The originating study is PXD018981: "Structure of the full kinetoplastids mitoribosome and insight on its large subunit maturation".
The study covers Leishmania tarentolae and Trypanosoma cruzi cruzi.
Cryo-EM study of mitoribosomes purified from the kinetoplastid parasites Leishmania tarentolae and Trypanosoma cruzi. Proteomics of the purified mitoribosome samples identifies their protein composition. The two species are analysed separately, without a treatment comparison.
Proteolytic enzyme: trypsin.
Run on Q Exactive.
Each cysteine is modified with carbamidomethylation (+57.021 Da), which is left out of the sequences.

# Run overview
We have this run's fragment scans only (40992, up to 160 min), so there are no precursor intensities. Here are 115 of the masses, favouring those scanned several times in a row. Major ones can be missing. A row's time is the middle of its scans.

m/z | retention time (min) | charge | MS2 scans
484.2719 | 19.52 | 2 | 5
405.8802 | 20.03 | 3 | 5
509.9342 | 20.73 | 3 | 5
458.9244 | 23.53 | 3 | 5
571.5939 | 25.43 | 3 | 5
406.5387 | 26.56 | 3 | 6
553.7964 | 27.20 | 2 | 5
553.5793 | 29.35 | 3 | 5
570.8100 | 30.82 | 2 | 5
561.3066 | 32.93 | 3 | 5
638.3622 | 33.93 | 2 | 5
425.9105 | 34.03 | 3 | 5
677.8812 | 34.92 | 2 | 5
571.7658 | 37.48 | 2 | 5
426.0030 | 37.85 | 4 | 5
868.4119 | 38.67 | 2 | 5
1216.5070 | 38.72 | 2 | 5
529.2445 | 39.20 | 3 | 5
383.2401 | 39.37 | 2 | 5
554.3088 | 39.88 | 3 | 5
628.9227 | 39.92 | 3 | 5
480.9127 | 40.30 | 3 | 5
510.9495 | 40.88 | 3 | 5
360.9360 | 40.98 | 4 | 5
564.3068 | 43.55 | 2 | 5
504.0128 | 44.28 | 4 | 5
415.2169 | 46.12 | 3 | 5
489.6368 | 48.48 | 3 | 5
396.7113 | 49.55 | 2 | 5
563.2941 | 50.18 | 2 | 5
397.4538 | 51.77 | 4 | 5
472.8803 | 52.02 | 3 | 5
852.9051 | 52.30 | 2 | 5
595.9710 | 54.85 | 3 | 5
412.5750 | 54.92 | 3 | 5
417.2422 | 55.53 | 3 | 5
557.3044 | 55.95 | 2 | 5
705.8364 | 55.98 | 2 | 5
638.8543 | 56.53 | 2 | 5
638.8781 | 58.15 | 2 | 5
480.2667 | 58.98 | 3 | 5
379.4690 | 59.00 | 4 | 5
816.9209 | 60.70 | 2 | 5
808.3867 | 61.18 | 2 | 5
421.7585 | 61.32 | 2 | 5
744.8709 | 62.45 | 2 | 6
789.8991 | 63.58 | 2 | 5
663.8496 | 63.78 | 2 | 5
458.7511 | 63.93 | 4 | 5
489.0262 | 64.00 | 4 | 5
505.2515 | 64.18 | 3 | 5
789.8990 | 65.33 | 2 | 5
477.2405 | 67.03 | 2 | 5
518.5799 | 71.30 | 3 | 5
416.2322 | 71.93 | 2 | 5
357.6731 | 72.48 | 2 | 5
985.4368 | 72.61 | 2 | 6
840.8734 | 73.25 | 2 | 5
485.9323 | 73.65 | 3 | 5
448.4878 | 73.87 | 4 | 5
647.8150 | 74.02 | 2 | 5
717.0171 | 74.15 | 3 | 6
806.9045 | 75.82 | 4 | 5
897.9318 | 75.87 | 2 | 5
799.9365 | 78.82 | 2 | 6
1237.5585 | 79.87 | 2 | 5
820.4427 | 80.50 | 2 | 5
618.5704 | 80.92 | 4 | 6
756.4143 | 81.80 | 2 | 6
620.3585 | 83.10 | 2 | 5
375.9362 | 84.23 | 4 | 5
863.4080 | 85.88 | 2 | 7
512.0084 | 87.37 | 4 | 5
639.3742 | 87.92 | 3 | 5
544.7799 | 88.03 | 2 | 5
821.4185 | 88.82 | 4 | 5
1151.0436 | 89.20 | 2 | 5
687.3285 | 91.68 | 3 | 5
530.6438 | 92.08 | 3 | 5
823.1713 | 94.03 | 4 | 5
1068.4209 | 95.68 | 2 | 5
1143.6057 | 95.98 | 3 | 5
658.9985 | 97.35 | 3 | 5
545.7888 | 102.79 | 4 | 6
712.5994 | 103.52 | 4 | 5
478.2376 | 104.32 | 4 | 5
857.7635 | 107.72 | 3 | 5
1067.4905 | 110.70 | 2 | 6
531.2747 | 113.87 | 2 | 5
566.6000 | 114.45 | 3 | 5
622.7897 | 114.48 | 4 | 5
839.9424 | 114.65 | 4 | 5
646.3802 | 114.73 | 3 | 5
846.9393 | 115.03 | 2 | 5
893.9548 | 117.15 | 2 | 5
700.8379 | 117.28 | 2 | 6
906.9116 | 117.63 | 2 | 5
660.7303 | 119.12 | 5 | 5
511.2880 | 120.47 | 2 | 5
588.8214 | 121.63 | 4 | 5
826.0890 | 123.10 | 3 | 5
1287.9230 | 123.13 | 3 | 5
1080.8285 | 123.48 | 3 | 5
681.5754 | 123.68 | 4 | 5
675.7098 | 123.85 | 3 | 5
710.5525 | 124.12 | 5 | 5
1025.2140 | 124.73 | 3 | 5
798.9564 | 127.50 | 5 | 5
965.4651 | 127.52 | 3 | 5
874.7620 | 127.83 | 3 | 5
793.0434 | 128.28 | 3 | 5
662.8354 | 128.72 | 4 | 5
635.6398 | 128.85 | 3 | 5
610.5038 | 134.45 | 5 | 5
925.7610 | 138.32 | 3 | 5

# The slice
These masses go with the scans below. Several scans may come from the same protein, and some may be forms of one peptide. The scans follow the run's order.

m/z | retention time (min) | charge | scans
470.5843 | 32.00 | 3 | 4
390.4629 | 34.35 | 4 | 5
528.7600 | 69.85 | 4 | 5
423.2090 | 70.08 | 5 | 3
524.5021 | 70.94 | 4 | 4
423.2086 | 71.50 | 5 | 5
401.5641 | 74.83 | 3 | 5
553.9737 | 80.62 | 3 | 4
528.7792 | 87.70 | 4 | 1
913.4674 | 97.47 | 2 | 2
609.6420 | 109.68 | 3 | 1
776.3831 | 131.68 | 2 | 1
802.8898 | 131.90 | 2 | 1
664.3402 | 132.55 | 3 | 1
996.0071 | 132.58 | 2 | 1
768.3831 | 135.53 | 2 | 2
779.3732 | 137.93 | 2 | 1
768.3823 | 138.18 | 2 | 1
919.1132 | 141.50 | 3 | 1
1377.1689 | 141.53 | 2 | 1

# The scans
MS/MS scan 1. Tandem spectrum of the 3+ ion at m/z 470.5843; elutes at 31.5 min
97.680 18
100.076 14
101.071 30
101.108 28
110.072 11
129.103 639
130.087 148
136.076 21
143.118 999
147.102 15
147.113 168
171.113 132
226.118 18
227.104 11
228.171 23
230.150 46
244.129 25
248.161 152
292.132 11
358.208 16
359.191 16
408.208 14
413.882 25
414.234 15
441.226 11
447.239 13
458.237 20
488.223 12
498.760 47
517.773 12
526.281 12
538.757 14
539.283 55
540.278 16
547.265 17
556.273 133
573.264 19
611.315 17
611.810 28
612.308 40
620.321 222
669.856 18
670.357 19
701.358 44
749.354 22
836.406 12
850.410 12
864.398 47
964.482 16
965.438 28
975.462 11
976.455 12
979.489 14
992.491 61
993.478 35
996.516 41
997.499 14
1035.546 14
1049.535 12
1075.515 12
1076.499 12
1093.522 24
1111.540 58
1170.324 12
Top candidate: AVKDSVRDYQTK
Probability: 0.99
Protein: Uncharacterized protein (LtaPh_2719700, A0A640KKQ5)
Interpreted peaks: 147.113 [y1+]; 248.161 [y2+]; 539.283 [y4+]; 996.516 [y8+]; 498.760 [y8++]; 1111.540 [y9+]; 556.273 [y9++]; 620.321 [y10++]; 413.882 [y10+++]; 669.856 [y11++]; 171.113 [b2+]; 414.234 [b4+]; 517.773 [b9++]; 129.103 [y1-H2O+]; 130.087 [y1-NH3+]; 230.150 [y2-H2O+]; 358.208 [y3-H2O+]; 359.191 [y3-NH3+]; 979.489 [y8-NH3+]; 1093.522 [y9-H2O+]; 547.265 [y9-H2O++]; 611.315 [y10-H2O++]; 611.810 [y10-NH3++]; 143.118 [a2+]; 228.171 [internal VK]; 244.129 [internal KD]; 292.132 [internal YQ]; 458.237 [internal DSVR]; 101.071 [Q immonium]; 101.108 [K immonium]; 136.076 [Y immonium]; 612.308 [y10-NH3++ isotope]; 670.357 [y11++ isotope]

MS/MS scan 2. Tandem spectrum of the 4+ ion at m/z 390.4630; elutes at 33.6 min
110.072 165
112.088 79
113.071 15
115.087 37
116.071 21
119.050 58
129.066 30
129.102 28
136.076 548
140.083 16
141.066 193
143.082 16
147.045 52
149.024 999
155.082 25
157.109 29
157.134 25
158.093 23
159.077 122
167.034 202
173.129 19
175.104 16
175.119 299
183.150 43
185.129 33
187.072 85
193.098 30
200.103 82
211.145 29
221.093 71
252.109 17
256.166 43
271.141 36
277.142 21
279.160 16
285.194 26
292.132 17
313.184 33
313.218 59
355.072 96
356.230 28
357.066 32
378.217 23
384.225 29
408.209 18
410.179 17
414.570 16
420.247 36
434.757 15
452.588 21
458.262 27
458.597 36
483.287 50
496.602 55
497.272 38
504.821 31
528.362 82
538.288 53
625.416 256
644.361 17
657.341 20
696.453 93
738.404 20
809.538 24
Top candidate: ADNHRPLSISHRR
Probability: 0.99
Protein: Uncharacterized protein (LtaPh_2719700, A0A640KKQ5)
Interpreted peaks: 175.119 [y1+]; 378.217 [y6++]; 434.757 [y7++]; 483.287 [y8++]; 420.247 [y10+++]; 458.262 [y11+++]; 496.602 [y12+++]; 187.072 [b2+]; 157.109 [y1-H2O+]; 158.093 [y1-NH3+]; 538.288 [y4-NH3+]; 738.404 [y6-NH3+]; 159.077 [a2+]; 408.209 [internal NHR]; 110.072 [H immonium]; 112.088 [R-NH3 immonium]; 458.597 [y11+++ isotope]

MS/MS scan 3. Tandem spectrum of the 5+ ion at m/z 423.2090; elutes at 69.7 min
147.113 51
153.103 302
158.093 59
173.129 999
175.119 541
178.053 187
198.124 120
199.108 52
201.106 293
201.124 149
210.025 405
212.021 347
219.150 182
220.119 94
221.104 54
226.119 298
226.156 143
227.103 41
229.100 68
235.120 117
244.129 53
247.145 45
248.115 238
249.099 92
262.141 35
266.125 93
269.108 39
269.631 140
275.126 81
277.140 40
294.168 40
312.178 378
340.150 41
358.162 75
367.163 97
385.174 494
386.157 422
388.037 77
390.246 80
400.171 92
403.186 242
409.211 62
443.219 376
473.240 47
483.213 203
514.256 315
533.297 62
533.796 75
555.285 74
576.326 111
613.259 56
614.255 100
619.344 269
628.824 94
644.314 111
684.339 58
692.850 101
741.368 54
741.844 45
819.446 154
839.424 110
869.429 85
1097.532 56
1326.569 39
Top candidate: QHHPMPQFNRPEVAMHR
Probability: 0.99
Protein: Uncharacterized protein (LtaPh_2719700, A0A640KKQ5)
Interpreted peaks: 175.119 [y1+]; 312.178 [y2+]; 443.219 [y3+]; 514.256 [y4+]; 839.424 [y7+]; 555.285 [y9++]; 628.824 [y10++]; 692.850 [y11++]; 266.125 [b2+]; 403.186 [b3+]; 158.093 [y1-NH3+]; 294.168 [y2-H2O+]; 684.339 [y11-NH3++]; 248.115 [b2-H2O+]; 249.099 [b2-NH3+]; 385.174 [b3-H2O+]; 386.157 [b3-NH3+]; 483.213 [b4-NH3+]; 614.255 [b5-NH3+]; 741.844 [b12-NH3++]; 198.124 [internal PQ-CO]; 199.108 [internal PE-CO]; 201.106 [internal PM-CO]; 226.119 [internal PQ]; 227.103 [internal PE]; 229.100 [internal PM]; 235.120 [internal HP]; 269.108 [internal MH]; 275.126 [internal HH]

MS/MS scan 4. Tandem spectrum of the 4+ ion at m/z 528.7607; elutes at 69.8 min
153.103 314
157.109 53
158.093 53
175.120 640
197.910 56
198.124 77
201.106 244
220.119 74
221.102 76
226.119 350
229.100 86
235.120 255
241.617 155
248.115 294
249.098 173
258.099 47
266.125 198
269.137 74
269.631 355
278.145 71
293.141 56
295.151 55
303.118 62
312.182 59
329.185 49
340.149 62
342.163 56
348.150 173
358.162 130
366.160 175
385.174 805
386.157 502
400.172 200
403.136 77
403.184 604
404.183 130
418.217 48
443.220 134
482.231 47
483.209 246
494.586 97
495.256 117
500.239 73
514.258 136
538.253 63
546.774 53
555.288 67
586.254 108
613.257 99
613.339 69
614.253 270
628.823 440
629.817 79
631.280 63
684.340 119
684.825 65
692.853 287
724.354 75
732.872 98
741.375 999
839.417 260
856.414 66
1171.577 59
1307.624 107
The same neutral mass as scan 3, at another charge and at about the same time. Recurring here: scan 3's y1+, y2+, y3+, y4+, y7+, y9++, y10++ and y11++.
Top candidate: QHHPMPQFNRPEVAMHR
Probability: 0.99
Protein: Uncharacterized protein (LtaPh_2719700, A0A640KKQ5)
Interpreted peaks: 175.120 [y1+]; 312.182 [y2+]; 443.220 [y3+]; 514.258 [y4+]; 839.417 [y7+]; 555.288 [y9++]; 628.823 [y10++]; 692.853 [y11++]; 741.375 [y12++]; 494.586 [y12+++]; 266.125 [b2+]; 403.184 [b3+]; 500.239 [b4+]; 631.280 [b5+]; 157.109 [y1-H2O+]; 158.093 [y1-NH3+]; 295.151 [y2-NH3+]; 724.354 [y6-H2O+]; 546.774 [y9-NH3++]; 684.340 [y11-NH3++]; 732.872 [y12-NH3++]; 248.115 [b2-H2O+]; 249.098 [b2-NH3+]; 385.174 [b3-H2O+]; 386.157 [b3-NH3+]; 482.231 [b4-H2O+]; 483.209 [b4-NH3+]; 241.617 [b4-H2O++]; 614.253 [b5-NH3+]; 198.124 [internal PQ-CO]; 201.106 [internal PM-CO]; 226.119 [internal PQ]; 229.100 [internal PM]; 235.120 [internal HP]; 366.160 [internal HPM]

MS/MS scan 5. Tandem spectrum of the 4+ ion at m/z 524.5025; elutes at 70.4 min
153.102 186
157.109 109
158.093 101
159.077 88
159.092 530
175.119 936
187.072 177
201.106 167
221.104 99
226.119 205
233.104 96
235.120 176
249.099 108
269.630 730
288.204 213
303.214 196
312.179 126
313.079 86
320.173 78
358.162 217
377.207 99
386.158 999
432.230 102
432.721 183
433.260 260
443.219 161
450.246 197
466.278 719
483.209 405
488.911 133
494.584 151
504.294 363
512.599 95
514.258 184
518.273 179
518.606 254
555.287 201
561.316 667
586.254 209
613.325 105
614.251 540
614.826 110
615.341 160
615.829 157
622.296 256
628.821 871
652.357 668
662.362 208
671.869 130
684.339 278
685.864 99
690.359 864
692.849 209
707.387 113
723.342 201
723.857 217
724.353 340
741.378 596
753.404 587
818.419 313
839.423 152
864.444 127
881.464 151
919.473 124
Compared with scan 3, the neutral mass is about 17.03 Da lighter. The peaks in common include that scan's y1+, y2+, y3+, y4+, y7+, y9++, y10++ and y11++. Moved by the same mass: that scan's b2+ to 249.099, b3+ to 386.158.
Top candidate: (-17.03)-QHHPMPQFNRPEVAMHR
Probability: 0.99
Protein: Uncharacterized protein (LtaPh_2719700, A0A640KKQ5)
Interpreted peaks: 175.119 [y1+]; 312.179 [y2+]; 443.219 [y3+]; 514.258 [y4+]; 613.325 [y5+]; 839.423 [y7+]; 555.287 [y9++]; 628.821 [y10++]; 692.849 [y11++]; 741.378 [y12++]; 494.584 [y12+++]; 249.099 [b2+]; 386.158 [b3+]; 483.209 [b4+]; 614.251 [b5+]; 157.109 [y1-H2O+]; 158.093 [y1-NH3+]; 724.353 [y6-H2O+]; 684.339 [y11-NH3++]; 233.104 [b4-H2O++]; 221.104 [a2+]; 358.162 [a3+]; 586.254 [a5+]
Likely also present: RYLAGEQTWYKR (3+, m/z 524.28): 303.214 [y2+]; 320.173 [b2+]; 433.260 [b3+]; 466.278 [y3+]; 504.294 [b4+]; 561.316 [b5+]; 652.357 [y4+]; 690.359 [b6+]; 753.404 [y5+]; 818.419 [b7+]; 881.464 [y6+]

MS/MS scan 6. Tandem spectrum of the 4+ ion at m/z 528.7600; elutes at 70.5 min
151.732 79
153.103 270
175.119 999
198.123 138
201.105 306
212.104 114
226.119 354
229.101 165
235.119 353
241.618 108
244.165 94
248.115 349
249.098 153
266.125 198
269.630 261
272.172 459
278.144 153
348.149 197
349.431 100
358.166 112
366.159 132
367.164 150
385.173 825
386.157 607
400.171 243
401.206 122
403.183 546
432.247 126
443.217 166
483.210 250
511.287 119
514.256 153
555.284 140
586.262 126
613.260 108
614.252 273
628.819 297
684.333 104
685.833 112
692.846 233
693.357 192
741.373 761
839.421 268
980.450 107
Same neutral mass as scan 3, in a different charge state. Shared peaks include scan 3's b3+, y1+, y3+, y4+, y7+, y9++, y10++ and y11++.
Top candidate: QHHPMPQFNRPEVAMHR
Probability: 0.99
Protein: Uncharacterized protein (LtaPh_2719700, A0A640KKQ5)
Interpreted peaks: 175.119 [y1+]; 443.217 [y3+]; 514.256 [y4+]; 839.421 [y7+]; 555.284 [y9++]; 628.819 [y10++]; 692.846 [y11++]; 741.373 [y12++]; 266.125 [b2+]; 403.183 [b3+]; 685.833 [b11++]; 684.333 [y11-NH3++]; 248.115 [b2-H2O+]; 249.098 [b2-NH3+]; 385.173 [b3-H2O+]; 386.157 [b3-NH3+]; 483.210 [b4-NH3+]; 241.618 [b4-H2O++]; 613.260 [b5-H2O+]; 614.252 [b5-NH3+]; 198.123 [internal PQ-CO]; 201.105 [internal PM-CO]; 226.119 [internal PQ]; 229.101 [internal PM]; 235.119 [internal HP]; 366.159 [internal HPM]

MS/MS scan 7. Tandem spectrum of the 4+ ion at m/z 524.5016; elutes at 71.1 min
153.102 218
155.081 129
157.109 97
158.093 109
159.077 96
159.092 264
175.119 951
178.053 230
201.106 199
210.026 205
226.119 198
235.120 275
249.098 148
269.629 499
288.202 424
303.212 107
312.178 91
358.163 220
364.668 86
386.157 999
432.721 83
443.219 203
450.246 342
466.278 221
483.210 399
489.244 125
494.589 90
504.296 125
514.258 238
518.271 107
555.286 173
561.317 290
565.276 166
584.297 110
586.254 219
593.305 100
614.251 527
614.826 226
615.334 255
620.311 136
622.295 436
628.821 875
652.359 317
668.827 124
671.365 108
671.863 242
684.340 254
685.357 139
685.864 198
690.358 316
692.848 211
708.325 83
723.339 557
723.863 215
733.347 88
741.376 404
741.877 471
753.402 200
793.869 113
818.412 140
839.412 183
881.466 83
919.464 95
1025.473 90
The same precursor as scan 5. The peaks in common include scan 5's y3+, y4+, y7+, y9++, y10++, y11++, y12++ and y12+++.
Top candidate: (-17.03)-QHHPMPQFNRPEVAMHR
Probability: 0.99
Protein: Uncharacterized protein (LtaPh_2719700, A0A640KKQ5)
Interpreted peaks: 175.119 [y1+]; 312.178 [y2+]; 443.219 [y3+]; 514.258 [y4+]; 839.412 [y7+]; 555.286 [y9++]; 628.821 [y10++]; 692.848 [y11++]; 741.376 [y12++]; 494.589 [y12+++]; 249.098 [b2+]; 386.157 [b3+]; 483.210 [b4+]; 614.251 [b5+]; 157.109 [y1-H2O+]; 158.093 [y1-NH3+]; 620.311 [y10-NH3++]; 684.340 [y11-NH3++]; 358.163 [a3+]; 586.254 [a5+]; 741.877 [y12++ isotope]
Likely also present: RLAAGEGDRTGTAITGDFQR (4+, m/z 523.77): 450.246 [y3+]; 565.276 [y4+]; 622.295 [y5+]; 723.339 [y6+]

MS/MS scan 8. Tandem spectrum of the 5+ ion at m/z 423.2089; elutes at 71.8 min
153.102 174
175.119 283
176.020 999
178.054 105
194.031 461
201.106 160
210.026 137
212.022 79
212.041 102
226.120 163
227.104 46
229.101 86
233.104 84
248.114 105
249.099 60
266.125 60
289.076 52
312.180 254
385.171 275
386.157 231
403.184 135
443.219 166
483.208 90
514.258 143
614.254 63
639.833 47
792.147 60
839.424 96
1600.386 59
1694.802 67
Same precursor as scan 3, but 2 min later. Shared peaks include scan 3's b2+, b3+, y1+, y2+, y3+, y4+ and y7+.
Top candidate: QHHPMPQFNRPEVAMHR
Probability: 0.90
Protein: Uncharacterized protein (LtaPh_2719700, A0A640KKQ5)
Interpreted peaks: 175.119 [y1+]; 312.180 [y2+]; 443.219 [y3+]; 514.258 [y4+]; 839.424 [y7+]; 266.125 [b2+]; 403.184 [b3+]; 248.114 [b2-H2O+]; 249.099 [b2-NH3+]; 385.171 [b3-H2O+]; 386.157 [b3-NH3+]; 483.208 [b4-NH3+]; 614.254 [b5-NH3+]; 201.106 [internal PM-CO]; 226.120 [internal PQ]; 227.104 [internal PE]; 229.101 [internal PM]

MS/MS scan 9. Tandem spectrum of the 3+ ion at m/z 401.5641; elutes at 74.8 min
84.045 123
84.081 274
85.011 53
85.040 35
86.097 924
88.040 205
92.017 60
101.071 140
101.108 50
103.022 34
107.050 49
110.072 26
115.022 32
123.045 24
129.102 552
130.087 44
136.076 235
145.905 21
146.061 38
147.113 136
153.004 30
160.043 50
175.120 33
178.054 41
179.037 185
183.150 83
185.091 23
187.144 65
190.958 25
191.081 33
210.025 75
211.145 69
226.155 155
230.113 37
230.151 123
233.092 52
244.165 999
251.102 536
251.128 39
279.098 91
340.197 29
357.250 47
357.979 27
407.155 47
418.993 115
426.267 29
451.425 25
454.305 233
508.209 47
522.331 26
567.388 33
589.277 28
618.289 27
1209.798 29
Top candidate: DYQTKIPLPK
Probability: 0.99
Protein: Uncharacterized protein (LtaPh_2719700, A0A640KKQ5)
Interpreted peaks: 147.113 [y1+]; 244.165 [y2+]; 357.250 [y3+]; 454.305 [y4+]; 567.388 [y5+]; 279.098 [b2+]; 407.155 [b3+]; 508.209 [b4+]; 129.102 [y1-H2O+]; 130.087 [y1-NH3+]; 226.155 [y2-H2O+]; 618.289 [b5-H2O+]; 88.040 [a1+]; 251.102 [a2+]; 183.150 [internal IP-CO]; 211.145 [internal IP]; 230.113 [internal QT]; 230.151 [internal TK]; 84.045 [Q-NH3 immonium]; 84.081 [K-NH3 immonium]; 86.097 [L/I immonium]; 101.071 [Q immonium]; 101.108 [K immonium]; 136.076 [Y immonium]

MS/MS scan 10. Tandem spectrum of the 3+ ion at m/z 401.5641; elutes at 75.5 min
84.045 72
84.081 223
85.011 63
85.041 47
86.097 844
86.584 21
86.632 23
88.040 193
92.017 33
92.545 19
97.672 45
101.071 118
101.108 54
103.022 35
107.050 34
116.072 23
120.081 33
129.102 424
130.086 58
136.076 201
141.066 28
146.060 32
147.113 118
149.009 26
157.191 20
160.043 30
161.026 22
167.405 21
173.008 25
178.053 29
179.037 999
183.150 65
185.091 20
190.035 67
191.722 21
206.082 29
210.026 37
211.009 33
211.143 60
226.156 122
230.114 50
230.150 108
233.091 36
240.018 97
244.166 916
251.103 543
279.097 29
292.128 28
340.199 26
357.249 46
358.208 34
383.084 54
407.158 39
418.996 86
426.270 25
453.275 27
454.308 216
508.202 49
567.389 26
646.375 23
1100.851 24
The same precursor as scan 9. Shared peaks include scan 9's b2+, b3+, b4+, y1+, y2+, y3+, y4+ and y5+.
Top candidate: DYQTKIPLPK
Probability: 0.99
Protein: Uncharacterized protein (LtaPh_2719700, A0A640KKQ5)
Interpreted peaks: 147.113 [y1+]; 244.166 [y2+]; 357.249 [y3+]; 454.308 [y4+]; 567.389 [y5+]; 279.097 [b2+]; 407.158 [b3+]; 508.202 [b4+]; 129.102 [y1-H2O+]; 130.086 [y1-NH3+]; 226.156 [y2-H2O+]; 88.040 [a1+]; 251.103 [a2+]; 183.150 [internal IP-CO]; 211.143 [internal IP]; 230.114 [internal QT]; 230.150 [internal TK]; 292.128 [internal YQ]; 340.199 [internal QTK-H2O]; 358.208 [internal QTK]; 84.045 [Q-NH3 immonium]; 84.081 [K-NH3 immonium]; 86.097 [L/I immonium]; 101.071 [Q immonium]; 101.108 [K immonium]; 136.076 [Y immonium]

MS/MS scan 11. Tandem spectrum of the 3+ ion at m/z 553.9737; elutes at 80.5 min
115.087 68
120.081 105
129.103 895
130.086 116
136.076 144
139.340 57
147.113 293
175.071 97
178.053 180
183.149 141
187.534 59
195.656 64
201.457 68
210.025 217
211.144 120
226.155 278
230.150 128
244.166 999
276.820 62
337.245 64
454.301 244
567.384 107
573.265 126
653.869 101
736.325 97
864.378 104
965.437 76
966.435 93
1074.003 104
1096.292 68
Relative to scan 9, the neutral mass is about 457.23 Da heavier. The peaks in common include scan 9's y1+, y2+, y4+ and y5+. Moved by the same mass: that scan's b2+ to 736.325 (b6+ here), b3+ to 864.378 (b7+ here), b4+ to 965.437 (b8+ here).
Top candidate: DSVRDYQTKIPLPK
Probability: 0.99
Protein: Uncharacterized protein (LtaPh_2719700, A0A640KKQ5)
Interpreted peaks: 147.113 [y1+]; 244.166 [y2+]; 454.301 [y4+]; 567.384 [y5+]; 573.265 [b5+]; 736.325 [b6+]; 864.378 [b7+]; 965.437 [b8+]; 129.103 [y1-H2O+]; 130.086 [y1-NH3+]; 226.155 [y2-H2O+]; 175.071 [a2+]; 183.149 [internal IP-CO]; 211.144 [internal IP]; 230.150 [internal TK]; 136.076 [Y immonium]

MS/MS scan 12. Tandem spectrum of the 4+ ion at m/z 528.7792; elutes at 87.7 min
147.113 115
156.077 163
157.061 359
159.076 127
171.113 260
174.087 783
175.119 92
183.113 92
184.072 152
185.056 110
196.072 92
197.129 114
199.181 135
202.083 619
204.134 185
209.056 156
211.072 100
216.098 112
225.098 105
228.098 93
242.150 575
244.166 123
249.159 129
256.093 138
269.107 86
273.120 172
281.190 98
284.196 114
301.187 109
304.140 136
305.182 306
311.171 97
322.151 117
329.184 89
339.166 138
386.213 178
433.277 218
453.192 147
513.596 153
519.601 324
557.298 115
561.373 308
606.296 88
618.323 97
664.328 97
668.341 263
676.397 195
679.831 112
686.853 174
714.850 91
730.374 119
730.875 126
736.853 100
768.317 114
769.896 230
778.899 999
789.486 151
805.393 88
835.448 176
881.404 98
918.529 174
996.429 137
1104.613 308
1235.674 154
Top candidate: NSAGLLPSHMWEIDKKTGK
Probability: 0.99
Protein: Uncharacterized protein (LtaPh_2719700, A0A640KKQ5)
Interpreted peaks: 147.113 [y1+]; 204.134 [y2+]; 305.182 [y3+]; 433.277 [y4+]; 561.373 [y5+]; 281.190 [y5++]; 676.397 [y6+]; 789.486 [y7+]; 918.529 [y8+]; 1104.613 [y9+]; 618.323 [y10++]; 686.853 [y11++]; 730.374 [y12++]; 778.899 [y13++]; 519.601 [y13+++]; 835.448 [y14++]; 557.298 [y14+++]; 202.083 [b2+]; 273.120 [b3+]; 769.896 [y13-H2O++]; 184.072 [b2-H2O+]; 185.056 [b2-NH3+]; 256.093 [b3-NH3+]; 174.087 [a2+]; 159.076 [internal SA]; 171.113 [internal GL]; 216.098 [internal SAG]; 225.098 [internal SH]; 242.150 [internal AGL]; 269.107 [internal HM]; 284.196 [internal GLL]; 304.140 [internal PSH-H2O]; 322.151 [internal PSH]; 329.184 [internal SAGL]; 453.192 [internal PSHM]; 768.317 [internal PSHMWE]; 730.875 [y12++ isotope]

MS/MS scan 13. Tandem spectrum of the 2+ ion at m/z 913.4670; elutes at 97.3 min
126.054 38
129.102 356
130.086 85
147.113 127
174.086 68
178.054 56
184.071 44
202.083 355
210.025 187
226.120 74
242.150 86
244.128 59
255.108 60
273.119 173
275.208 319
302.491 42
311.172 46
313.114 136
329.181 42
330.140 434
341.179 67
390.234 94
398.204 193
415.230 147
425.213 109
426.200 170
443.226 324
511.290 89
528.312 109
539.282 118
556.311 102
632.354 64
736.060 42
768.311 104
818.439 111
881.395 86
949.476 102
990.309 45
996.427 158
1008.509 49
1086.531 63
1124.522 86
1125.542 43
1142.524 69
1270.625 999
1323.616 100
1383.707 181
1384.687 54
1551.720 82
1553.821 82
Compared with scan 12, this peptide measures about 286.17 Da lighter. Recurring here: that scan's b2+, b3+ and y1+. Shifted by that mass: scan 12's y5+ to 275.208 (y2+ here), y6+ to 390.234 (y3+ here), y8+ to 632.354 (y5+ here), y9+ to 818.439 (y6+ here).
Top candidate: NSAGLLPSHMWEIDKK
Probability: 0.99
Protein: Uncharacterized protein (LtaPh_2719700, A0A640KKQ5)
Interpreted peaks: 147.113 [y1+]; 275.208 [y2+]; 390.234 [y3+]; 632.354 [y5+]; 818.439 [y6+]; 949.476 [y7+]; 1086.531 [y8+]; 1270.625 [y10+]; 1383.707 [y11+]; 1553.821 [y13+]; 202.083 [b2+]; 273.119 [b3+]; 330.140 [b4+]; 443.226 [b5+]; 556.311 [b6+]; 1323.616 [b12+]; 1551.720 [b14+]; 129.102 [y1-H2O+]; 130.086 [y1-NH3+]; 184.071 [b2-H2O+]; 255.108 [b3-H2O+]; 313.114 [b4-NH3+]; 425.213 [b5-H2O+]; 426.200 [b5-NH3+]; 539.282 [b6-NH3+]; 174.086 [a2+]; 415.230 [a5+]; 528.312 [a6+]; 242.150 [internal AGL]; 244.128 [internal DK]; 329.181 [internal SAGL]; 768.311 [internal PSHMWE]

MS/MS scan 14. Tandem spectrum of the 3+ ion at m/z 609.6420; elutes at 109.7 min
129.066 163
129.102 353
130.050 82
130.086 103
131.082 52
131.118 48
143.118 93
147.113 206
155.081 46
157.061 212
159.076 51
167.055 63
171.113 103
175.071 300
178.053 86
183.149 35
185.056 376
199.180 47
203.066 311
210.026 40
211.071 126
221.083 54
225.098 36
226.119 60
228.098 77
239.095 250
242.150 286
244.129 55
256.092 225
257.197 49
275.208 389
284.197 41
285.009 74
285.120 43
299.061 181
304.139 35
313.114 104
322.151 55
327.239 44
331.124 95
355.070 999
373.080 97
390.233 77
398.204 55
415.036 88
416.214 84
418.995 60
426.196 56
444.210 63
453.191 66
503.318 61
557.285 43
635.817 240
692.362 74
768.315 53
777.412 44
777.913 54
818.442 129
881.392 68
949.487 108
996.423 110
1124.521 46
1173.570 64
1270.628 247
Against scan 13, the neutral mass is about 0.98 Da heavier. Shared peaks include scan 13's y1+, y2+, y3+, y6+, y7+ and y10+. Shifted by that mass: that scan's b2+ to 203.066, b4+ to 331.124, b5+ to 444.210, b6+ to 557.285.
Top candidate: N(+0.98)SAGLLPSHMWEIDKK
Probability: 0.98
Protein: Uncharacterized protein (LtaPh_2719700, A0A640KKQ5)
Interpreted peaks: 147.113 [y1+]; 275.208 [y2+]; 390.233 [y3+]; 503.318 [y4+]; 818.442 [y6+]; 949.487 [y7+]; 1173.570 [y9+]; 1270.628 [y10+]; 635.817 [y10++]; 692.362 [y11++]; 777.412 [y13++]; 203.066 [b2+]; 331.124 [b4+]; 444.210 [b5+]; 557.285 [b6+]; 129.102 [y1-H2O+]; 130.086 [y1-NH3+]; 257.197 [y2-H2O+]; 185.056 [b2-H2O+]; 256.092 [b3-H2O+]; 313.114 [b4-H2O+]; 426.196 [b5-H2O+]; 175.071 [a2+]; 416.214 [a5+]; 129.066 [internal AG]; 131.082 [internal SA-CO]; 143.118 [internal GL-CO]; 159.076 [internal SA]; 171.113 [internal GL]; 225.098 [internal SH]; 242.150 [internal AGL]; 244.129 [internal DK]; 284.197 [internal GLL]; 304.139 [internal PSH-H2O]; 322.151 [internal PSH]; 453.191 [internal PSHM]; 768.315 [internal PSHMWE]; 777.913 [y13++ isotope]

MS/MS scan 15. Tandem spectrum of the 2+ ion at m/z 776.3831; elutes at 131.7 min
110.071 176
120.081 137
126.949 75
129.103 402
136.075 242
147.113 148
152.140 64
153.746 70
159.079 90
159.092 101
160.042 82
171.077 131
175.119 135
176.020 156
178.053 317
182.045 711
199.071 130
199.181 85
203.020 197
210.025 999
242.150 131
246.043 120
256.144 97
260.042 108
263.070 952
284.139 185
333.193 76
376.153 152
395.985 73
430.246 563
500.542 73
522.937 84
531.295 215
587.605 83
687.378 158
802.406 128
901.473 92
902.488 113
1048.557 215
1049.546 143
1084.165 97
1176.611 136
Top candidate: DM(+15.99)LQFVDGVTPWK
Probability: 0.99
Protein: Uncharacterized protein (LtaPh_2719700, A0A640KKQ5)
Interpreted peaks: 147.113 [y1+]; 333.193 [y2+]; 430.246 [y3+]; 531.295 [y4+]; 687.378 [y6+]; 802.406 [y7+]; 901.473 [y8+]; 1048.557 [y9+]; 1176.611 [y10+]; 263.070 [b2+]; 376.153 [b3+]; 129.103 [y1-H2O+]; 199.071 [b2-CH4SO+]; 120.081 [F immonium]; 159.092 [W immonium]

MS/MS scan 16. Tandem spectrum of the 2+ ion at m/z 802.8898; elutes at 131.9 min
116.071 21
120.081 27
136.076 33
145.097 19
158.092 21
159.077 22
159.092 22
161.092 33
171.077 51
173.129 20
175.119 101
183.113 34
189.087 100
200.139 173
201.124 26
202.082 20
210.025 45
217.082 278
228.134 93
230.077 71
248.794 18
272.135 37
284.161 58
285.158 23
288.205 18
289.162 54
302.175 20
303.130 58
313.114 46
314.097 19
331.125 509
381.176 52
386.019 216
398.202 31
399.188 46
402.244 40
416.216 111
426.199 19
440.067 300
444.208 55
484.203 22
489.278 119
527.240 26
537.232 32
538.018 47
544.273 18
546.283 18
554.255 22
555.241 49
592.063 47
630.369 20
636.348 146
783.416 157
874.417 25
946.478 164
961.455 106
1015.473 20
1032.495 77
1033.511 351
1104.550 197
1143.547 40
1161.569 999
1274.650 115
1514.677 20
Top candidate: TDNIGASYFFSLNR
Probability: 0.99
Protein: Uncharacterized protein (LtaPh_2719700, A0A640KKQ5)
Interpreted peaks: 175.119 [y1+]; 289.162 [y2+]; 402.244 [y3+]; 489.278 [y4+]; 636.348 [y5+]; 783.416 [y6+]; 946.478 [y7+]; 1033.511 [y8+]; 1104.550 [y9+]; 1161.569 [y10+]; 1274.650 [y11+]; 217.082 [b2+]; 331.125 [b3+]; 444.208 [b4+]; 158.092 [y1-NH3+]; 272.135 [y2-NH3+]; 313.114 [b3-H2O+]; 314.097 [b3-NH3+]; 426.199 [b4-H2O+]; 484.203 [b5-NH3+]; 554.255 [b6-H2O+]; 555.241 [b6-NH3+]; 189.087 [a2+]; 303.130 [a3+]; 416.216 [a4+]; 159.077 [internal AS]; 173.129 [internal SL-CO]; 183.113 [internal SL-H2O]; 200.139 [internal NI-CO]; 201.124 [internal SL]; 202.082 [internal DN-CO]; 228.134 [internal NI]; 230.077 [internal DN]; 285.158 [internal NIG]; 120.081 [F immonium]; 136.076 [Y immonium]

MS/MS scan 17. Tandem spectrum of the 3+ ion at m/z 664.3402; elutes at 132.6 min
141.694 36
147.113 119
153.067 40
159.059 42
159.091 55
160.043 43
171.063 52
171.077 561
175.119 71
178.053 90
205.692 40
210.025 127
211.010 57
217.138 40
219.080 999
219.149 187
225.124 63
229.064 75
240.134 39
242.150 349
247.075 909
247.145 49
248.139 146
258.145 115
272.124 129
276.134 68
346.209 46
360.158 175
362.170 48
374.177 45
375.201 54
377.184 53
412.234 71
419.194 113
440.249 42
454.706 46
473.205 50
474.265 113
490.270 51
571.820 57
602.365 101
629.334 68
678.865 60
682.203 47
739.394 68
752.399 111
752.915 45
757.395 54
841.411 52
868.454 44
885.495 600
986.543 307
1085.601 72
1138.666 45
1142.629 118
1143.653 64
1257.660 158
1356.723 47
Top candidate: DMLQFVDGVTPWKQAQK
Probability: 0.99
Protein: Uncharacterized protein (LtaPh_2719700, A0A640KKQ5)
Interpreted peaks: 147.113 [y1+]; 346.209 [y3+]; 474.265 [y4+]; 602.365 [y5+]; 885.495 [y7+]; 986.543 [y8+]; 1085.601 [y9+]; 1142.629 [y10+]; 571.820 [y10++]; 1257.660 [y11+]; 629.334 [y11++]; 1356.723 [y12+]; 678.865 [y12++]; 752.399 [y13++]; 247.075 [b2+]; 360.158 [b3+]; 258.145 [y2-NH3+]; 229.064 [b2-H2O+]; 219.080 [a2+]; 219.149 [internal FV-CO]; 242.150 [internal LQ]; 247.145 [internal FV]; 248.139 [internal QF-CO]; 272.124 [internal VDG]; 276.134 [internal QF]; 362.170 [internal FVD]; 375.201 [internal QFV]; 412.234 [internal PWK]; 419.194 [internal FVDG]; 159.091 [W immonium]

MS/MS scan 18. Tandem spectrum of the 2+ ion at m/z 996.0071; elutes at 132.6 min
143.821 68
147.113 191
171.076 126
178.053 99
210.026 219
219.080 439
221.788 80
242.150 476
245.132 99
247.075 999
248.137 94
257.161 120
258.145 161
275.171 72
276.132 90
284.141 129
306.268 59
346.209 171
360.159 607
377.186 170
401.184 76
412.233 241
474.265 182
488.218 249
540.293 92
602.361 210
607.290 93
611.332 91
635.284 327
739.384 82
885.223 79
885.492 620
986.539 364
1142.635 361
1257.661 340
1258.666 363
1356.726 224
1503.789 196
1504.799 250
The same neutral mass as scan 17, at another charge and at about the same time. Recurring here: that scan's y3+, y4+, y5+, y7+, y8+, y10+, y11+ and y12+.
Top candidate: DMLQFVDGVTPWKQAQK
Probability: 0.99
Protein: Uncharacterized protein (LtaPh_2719700, A0A640KKQ5)
Interpreted peaks: 147.113 [y1+]; 275.171 [y2+]; 346.209 [y3+]; 474.265 [y4+]; 602.361 [y5+]; 885.492 [y7+]; 986.539 [y8+]; 1142.635 [y10+]; 1257.661 [y11+]; 1356.726 [y12+]; 1503.789 [y13+]; 247.075 [b2+]; 360.159 [b3+]; 488.218 [b4+]; 635.284 [b5+]; 257.161 [y2-H2O+]; 258.145 [y2-NH3+]; 219.080 [a2+]; 607.290 [a5+]; 242.150 [internal LQ]; 245.132 [internal ML]; 248.137 [internal QF-CO]; 276.132 [internal QF]; 284.141 [internal PW]; 412.233 [internal PWK]; 540.293 [internal PWKQ]; 611.332 [internal PWKQA]; 739.384 [internal PWKQAQ]; 1258.666 [y11+ isotope]; 1504.799 [y13+ isotope]

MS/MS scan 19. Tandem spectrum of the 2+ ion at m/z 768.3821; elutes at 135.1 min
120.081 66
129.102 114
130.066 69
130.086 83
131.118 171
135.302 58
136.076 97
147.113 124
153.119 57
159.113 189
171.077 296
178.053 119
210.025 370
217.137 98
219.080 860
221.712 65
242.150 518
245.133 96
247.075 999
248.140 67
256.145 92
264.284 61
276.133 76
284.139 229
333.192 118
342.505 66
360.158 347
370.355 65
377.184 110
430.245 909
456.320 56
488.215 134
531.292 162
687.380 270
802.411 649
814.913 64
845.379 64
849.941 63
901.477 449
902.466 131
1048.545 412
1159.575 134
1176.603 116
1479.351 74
Against scan 15, the neutral mass is about 16.00 Da lighter. Recurring here: that scan's y2+, y3+, y4+, y6+, y7+, y8+, y9+ and y10+. Shifted by that mass: scan 15's b2+ to 247.075, b3+ to 360.158.
Top candidate: DMLQFVDGVTPWK
Probability: 0.99
Protein: Uncharacterized protein (LtaPh_2719700, A0A640KKQ5)
Interpreted peaks: 147.113 [y1+]; 333.192 [y2+]; 430.245 [y3+]; 531.292 [y4+]; 687.380 [y6+]; 802.411 [y7+]; 901.477 [y8+]; 1048.545 [y9+]; 1176.603 [y10+]; 247.075 [b2+]; 360.158 [b3+]; 488.215 [b4+]; 129.102 [y1-H2O+]; 130.086 [y1-NH3+]; 1159.575 [y10-NH3+]; 219.080 [a2+]; 217.137 [internal ML-CO]; 242.150 [internal LQ]; 245.133 [internal ML]; 248.140 [internal QF-CO]; 256.145 [internal PW-CO]; 276.133 [internal QF]; 284.139 [internal PW]; 120.081 [F immonium]

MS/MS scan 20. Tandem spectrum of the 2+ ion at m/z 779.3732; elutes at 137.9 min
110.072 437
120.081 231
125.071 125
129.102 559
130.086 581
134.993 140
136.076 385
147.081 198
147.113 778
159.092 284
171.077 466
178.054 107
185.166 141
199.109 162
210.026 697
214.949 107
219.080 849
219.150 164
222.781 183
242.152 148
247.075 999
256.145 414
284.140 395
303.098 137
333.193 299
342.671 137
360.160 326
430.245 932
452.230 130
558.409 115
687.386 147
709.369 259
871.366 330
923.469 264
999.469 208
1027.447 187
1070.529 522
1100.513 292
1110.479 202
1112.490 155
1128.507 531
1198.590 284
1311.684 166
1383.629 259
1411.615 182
Against scan 19, the neutral mass is about 21.98 Da heavier. Shared peaks include scan 19's b2+, b3+, y1+, y2+, y3+ and y6+. Moved by the same mass: that scan's y8+ to 923.469, y9+ to 1070.529, y10+ to 1198.590.
Top candidate: DMLQFVDGVTPWK + a sodium ion in place of a proton (+21.982 Da) (site open)
Probability: 0.90
Protein: Uncharacterized protein (LtaPh_2719700, A0A640KKQ5)
Interpreted peaks: 147.113 [y1+]; 333.193 [y2+]; 430.245 [y3+]; 687.386 [y6+]; 923.469 [y8+]; 1070.529 [y9+]; 1198.590 [y10+]; 1311.684 [y11+]; 247.075 [b2+]; 360.160 [b3+]; 871.366 [b7+]; 1027.447 [b9+]; 1128.507 [b10+]; 129.102 [y1-H2O+]; 130.086 [y1-NH3+]; 1110.479 [b10-H2O+]; 219.080 [a2+]; 1100.513 [a10+]; 199.109 [internal TP]; 242.152 [internal LQ]; 256.145 [internal PW-CO]; 284.140 [internal PW]; 120.081 [F immonium]; 159.092 [W immonium]

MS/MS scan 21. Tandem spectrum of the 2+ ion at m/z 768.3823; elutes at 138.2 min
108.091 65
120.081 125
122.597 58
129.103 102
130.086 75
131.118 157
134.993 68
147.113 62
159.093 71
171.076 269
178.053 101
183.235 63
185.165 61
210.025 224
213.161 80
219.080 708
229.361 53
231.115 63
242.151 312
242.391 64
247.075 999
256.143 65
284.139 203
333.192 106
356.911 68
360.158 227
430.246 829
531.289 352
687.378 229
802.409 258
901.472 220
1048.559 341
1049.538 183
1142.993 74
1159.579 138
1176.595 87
The same precursor as scan 19, but 3 min later. Shared peaks include that scan's y2+, y3+, y4+, y6+, y7+, y8+, y9+ and y10+.
Top candidate: DMLQFVDGVTPWK
Probability: 0.99
Protein: Uncharacterized protein (LtaPh_2719700, A0A640KKQ5)
Interpreted peaks: 147.113 [y1+]; 333.192 [y2+]; 430.246 [y3+]; 531.289 [y4+]; 687.378 [y6+]; 802.409 [y7+]; 901.472 [y8+]; 1048.559 [y9+]; 1176.595 [y10+]; 247.075 [b2+]; 360.158 [b3+]; 129.103 [y1-H2O+]; 130.086 [y1-NH3+]; 1159.579 [y10-NH3+]; 219.080 [a2+]; 242.151 [internal LQ]; 256.143 [internal PW-CO]; 284.139 [internal PW]; 120.081 [F immonium]; 159.093 [W immonium]

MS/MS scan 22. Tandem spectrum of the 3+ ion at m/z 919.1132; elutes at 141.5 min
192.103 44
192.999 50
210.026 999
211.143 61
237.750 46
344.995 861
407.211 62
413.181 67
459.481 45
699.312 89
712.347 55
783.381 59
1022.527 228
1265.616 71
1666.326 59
Top candidate: YTPWEWIAIQEADQPIIYETMR with an M+2 precursor
Probability: 0.45
Other candidates: YTPWEWIAIQ(+0.98)EADQPIIYETMR with an M+1 precursor [0.10]
Protein: Uncharacterized protein (LtaPh_2719700, A0A640KKQ5), if the peptide is right
Interpreted peaks, assuming the first: 407.211 [y3+]; 699.312 [y5+]; 1022.527 [y8+]; 1265.616 [y10+]

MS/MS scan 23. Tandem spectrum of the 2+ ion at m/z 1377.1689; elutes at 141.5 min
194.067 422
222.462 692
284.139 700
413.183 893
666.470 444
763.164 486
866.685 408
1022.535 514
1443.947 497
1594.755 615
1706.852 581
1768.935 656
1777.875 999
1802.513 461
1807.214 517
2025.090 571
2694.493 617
Top candidate: YTPWEWIAIQEADQPIIYETMR
Probability: 0.60
Protein: Uncharacterized protein (LtaPh_2719700, A0A640KKQ5), if the peptide is right
Interpreted peaks: 1022.535 [y8+]; 1706.852 [y14+]; 1777.875 [y15+]; 413.183 [internal PWE]

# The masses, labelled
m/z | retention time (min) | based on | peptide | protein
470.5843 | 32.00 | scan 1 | AVKDSVRDYQTK | Uncharacterized protein (A0A640KKQ5)
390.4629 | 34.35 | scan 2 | ADNHRPLSISHRR | Uncharacterized protein (A0A640KKQ5)
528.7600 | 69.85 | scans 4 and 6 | QHHPMPQFNRPEVAMHR | Uncharacterized protein (A0A640KKQ5)
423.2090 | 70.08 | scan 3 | QHHPMPQFNRPEVAMHR | Uncharacterized protein (A0A640KKQ5)
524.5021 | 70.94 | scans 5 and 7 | (-17.03)-QHHPMPQFNRPEVAMHR | Uncharacterized protein (A0A640KKQ5)
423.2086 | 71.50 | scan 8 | QHHPMPQFNRPEVAMHR | Uncharacterized protein (A0A640KKQ5)
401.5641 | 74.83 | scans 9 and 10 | DYQTKIPLPK | Uncharacterized protein (A0A640KKQ5)
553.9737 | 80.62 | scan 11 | DSVRDYQTKIPLPK | Uncharacterized protein (A0A640KKQ5)
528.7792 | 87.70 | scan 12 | NSAGLLPSHMWEIDKKTGK | Uncharacterized protein (A0A640KKQ5)
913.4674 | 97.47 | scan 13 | NSAGLLPSHMWEIDKK | Uncharacterized protein (A0A640KKQ5)
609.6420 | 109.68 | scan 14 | N(+0.98)SAGLLPSHMWEIDKK | Uncharacterized protein (A0A640KKQ5)
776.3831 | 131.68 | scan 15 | DM(+15.99)LQFVDGVTPWK | Uncharacterized protein (A0A640KKQ5)
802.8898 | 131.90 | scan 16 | TDNIGASYFFSLNR | Uncharacterized protein (A0A640KKQ5)
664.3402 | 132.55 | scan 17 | DMLQFVDGVTPWKQAQK | Uncharacterized protein (A0A640KKQ5)
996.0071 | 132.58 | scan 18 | DMLQFVDGVTPWKQAQK | Uncharacterized protein (A0A640KKQ5)
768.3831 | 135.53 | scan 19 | DMLQFVDGVTPWK | Uncharacterized protein (A0A640KKQ5)
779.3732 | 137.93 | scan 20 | DMLQFVDGVTPWK and a sodium ion in place of a proton (+21.982 Da), position not fixed by the fragments | Uncharacterized protein (A0A640KKQ5)
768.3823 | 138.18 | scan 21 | DMLQFVDGVTPWK | Uncharacterized protein (A0A640KKQ5)
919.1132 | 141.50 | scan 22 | YTPWEWIAIQEADQPIIYETMR with an M+2 precursor (only a guess) | Uncharacterized protein (A0A640KKQ5), if the peptide is right
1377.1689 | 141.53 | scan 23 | YTPWEWIAIQEADQPIIYETMR (uncertain) | Uncharacterized protein (A0A640KKQ5), if the peptide is right

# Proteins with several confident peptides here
- Scans 1, 2, 3, 4, 5, 6, 7, 8, 9, 10, 11, 12, 13, 14, 15, 16, 17, 18, 19, 20 and 21: 10 peptides of Uncharacterized protein (LtaPh_2719700, A0A640KKQ5). These scans cover residues 1087-1099, 1132-1145, 1166-1182, 1191-1226 and 1229-1245 of its 1249 residues. Scans 22 and 23 may belong here too.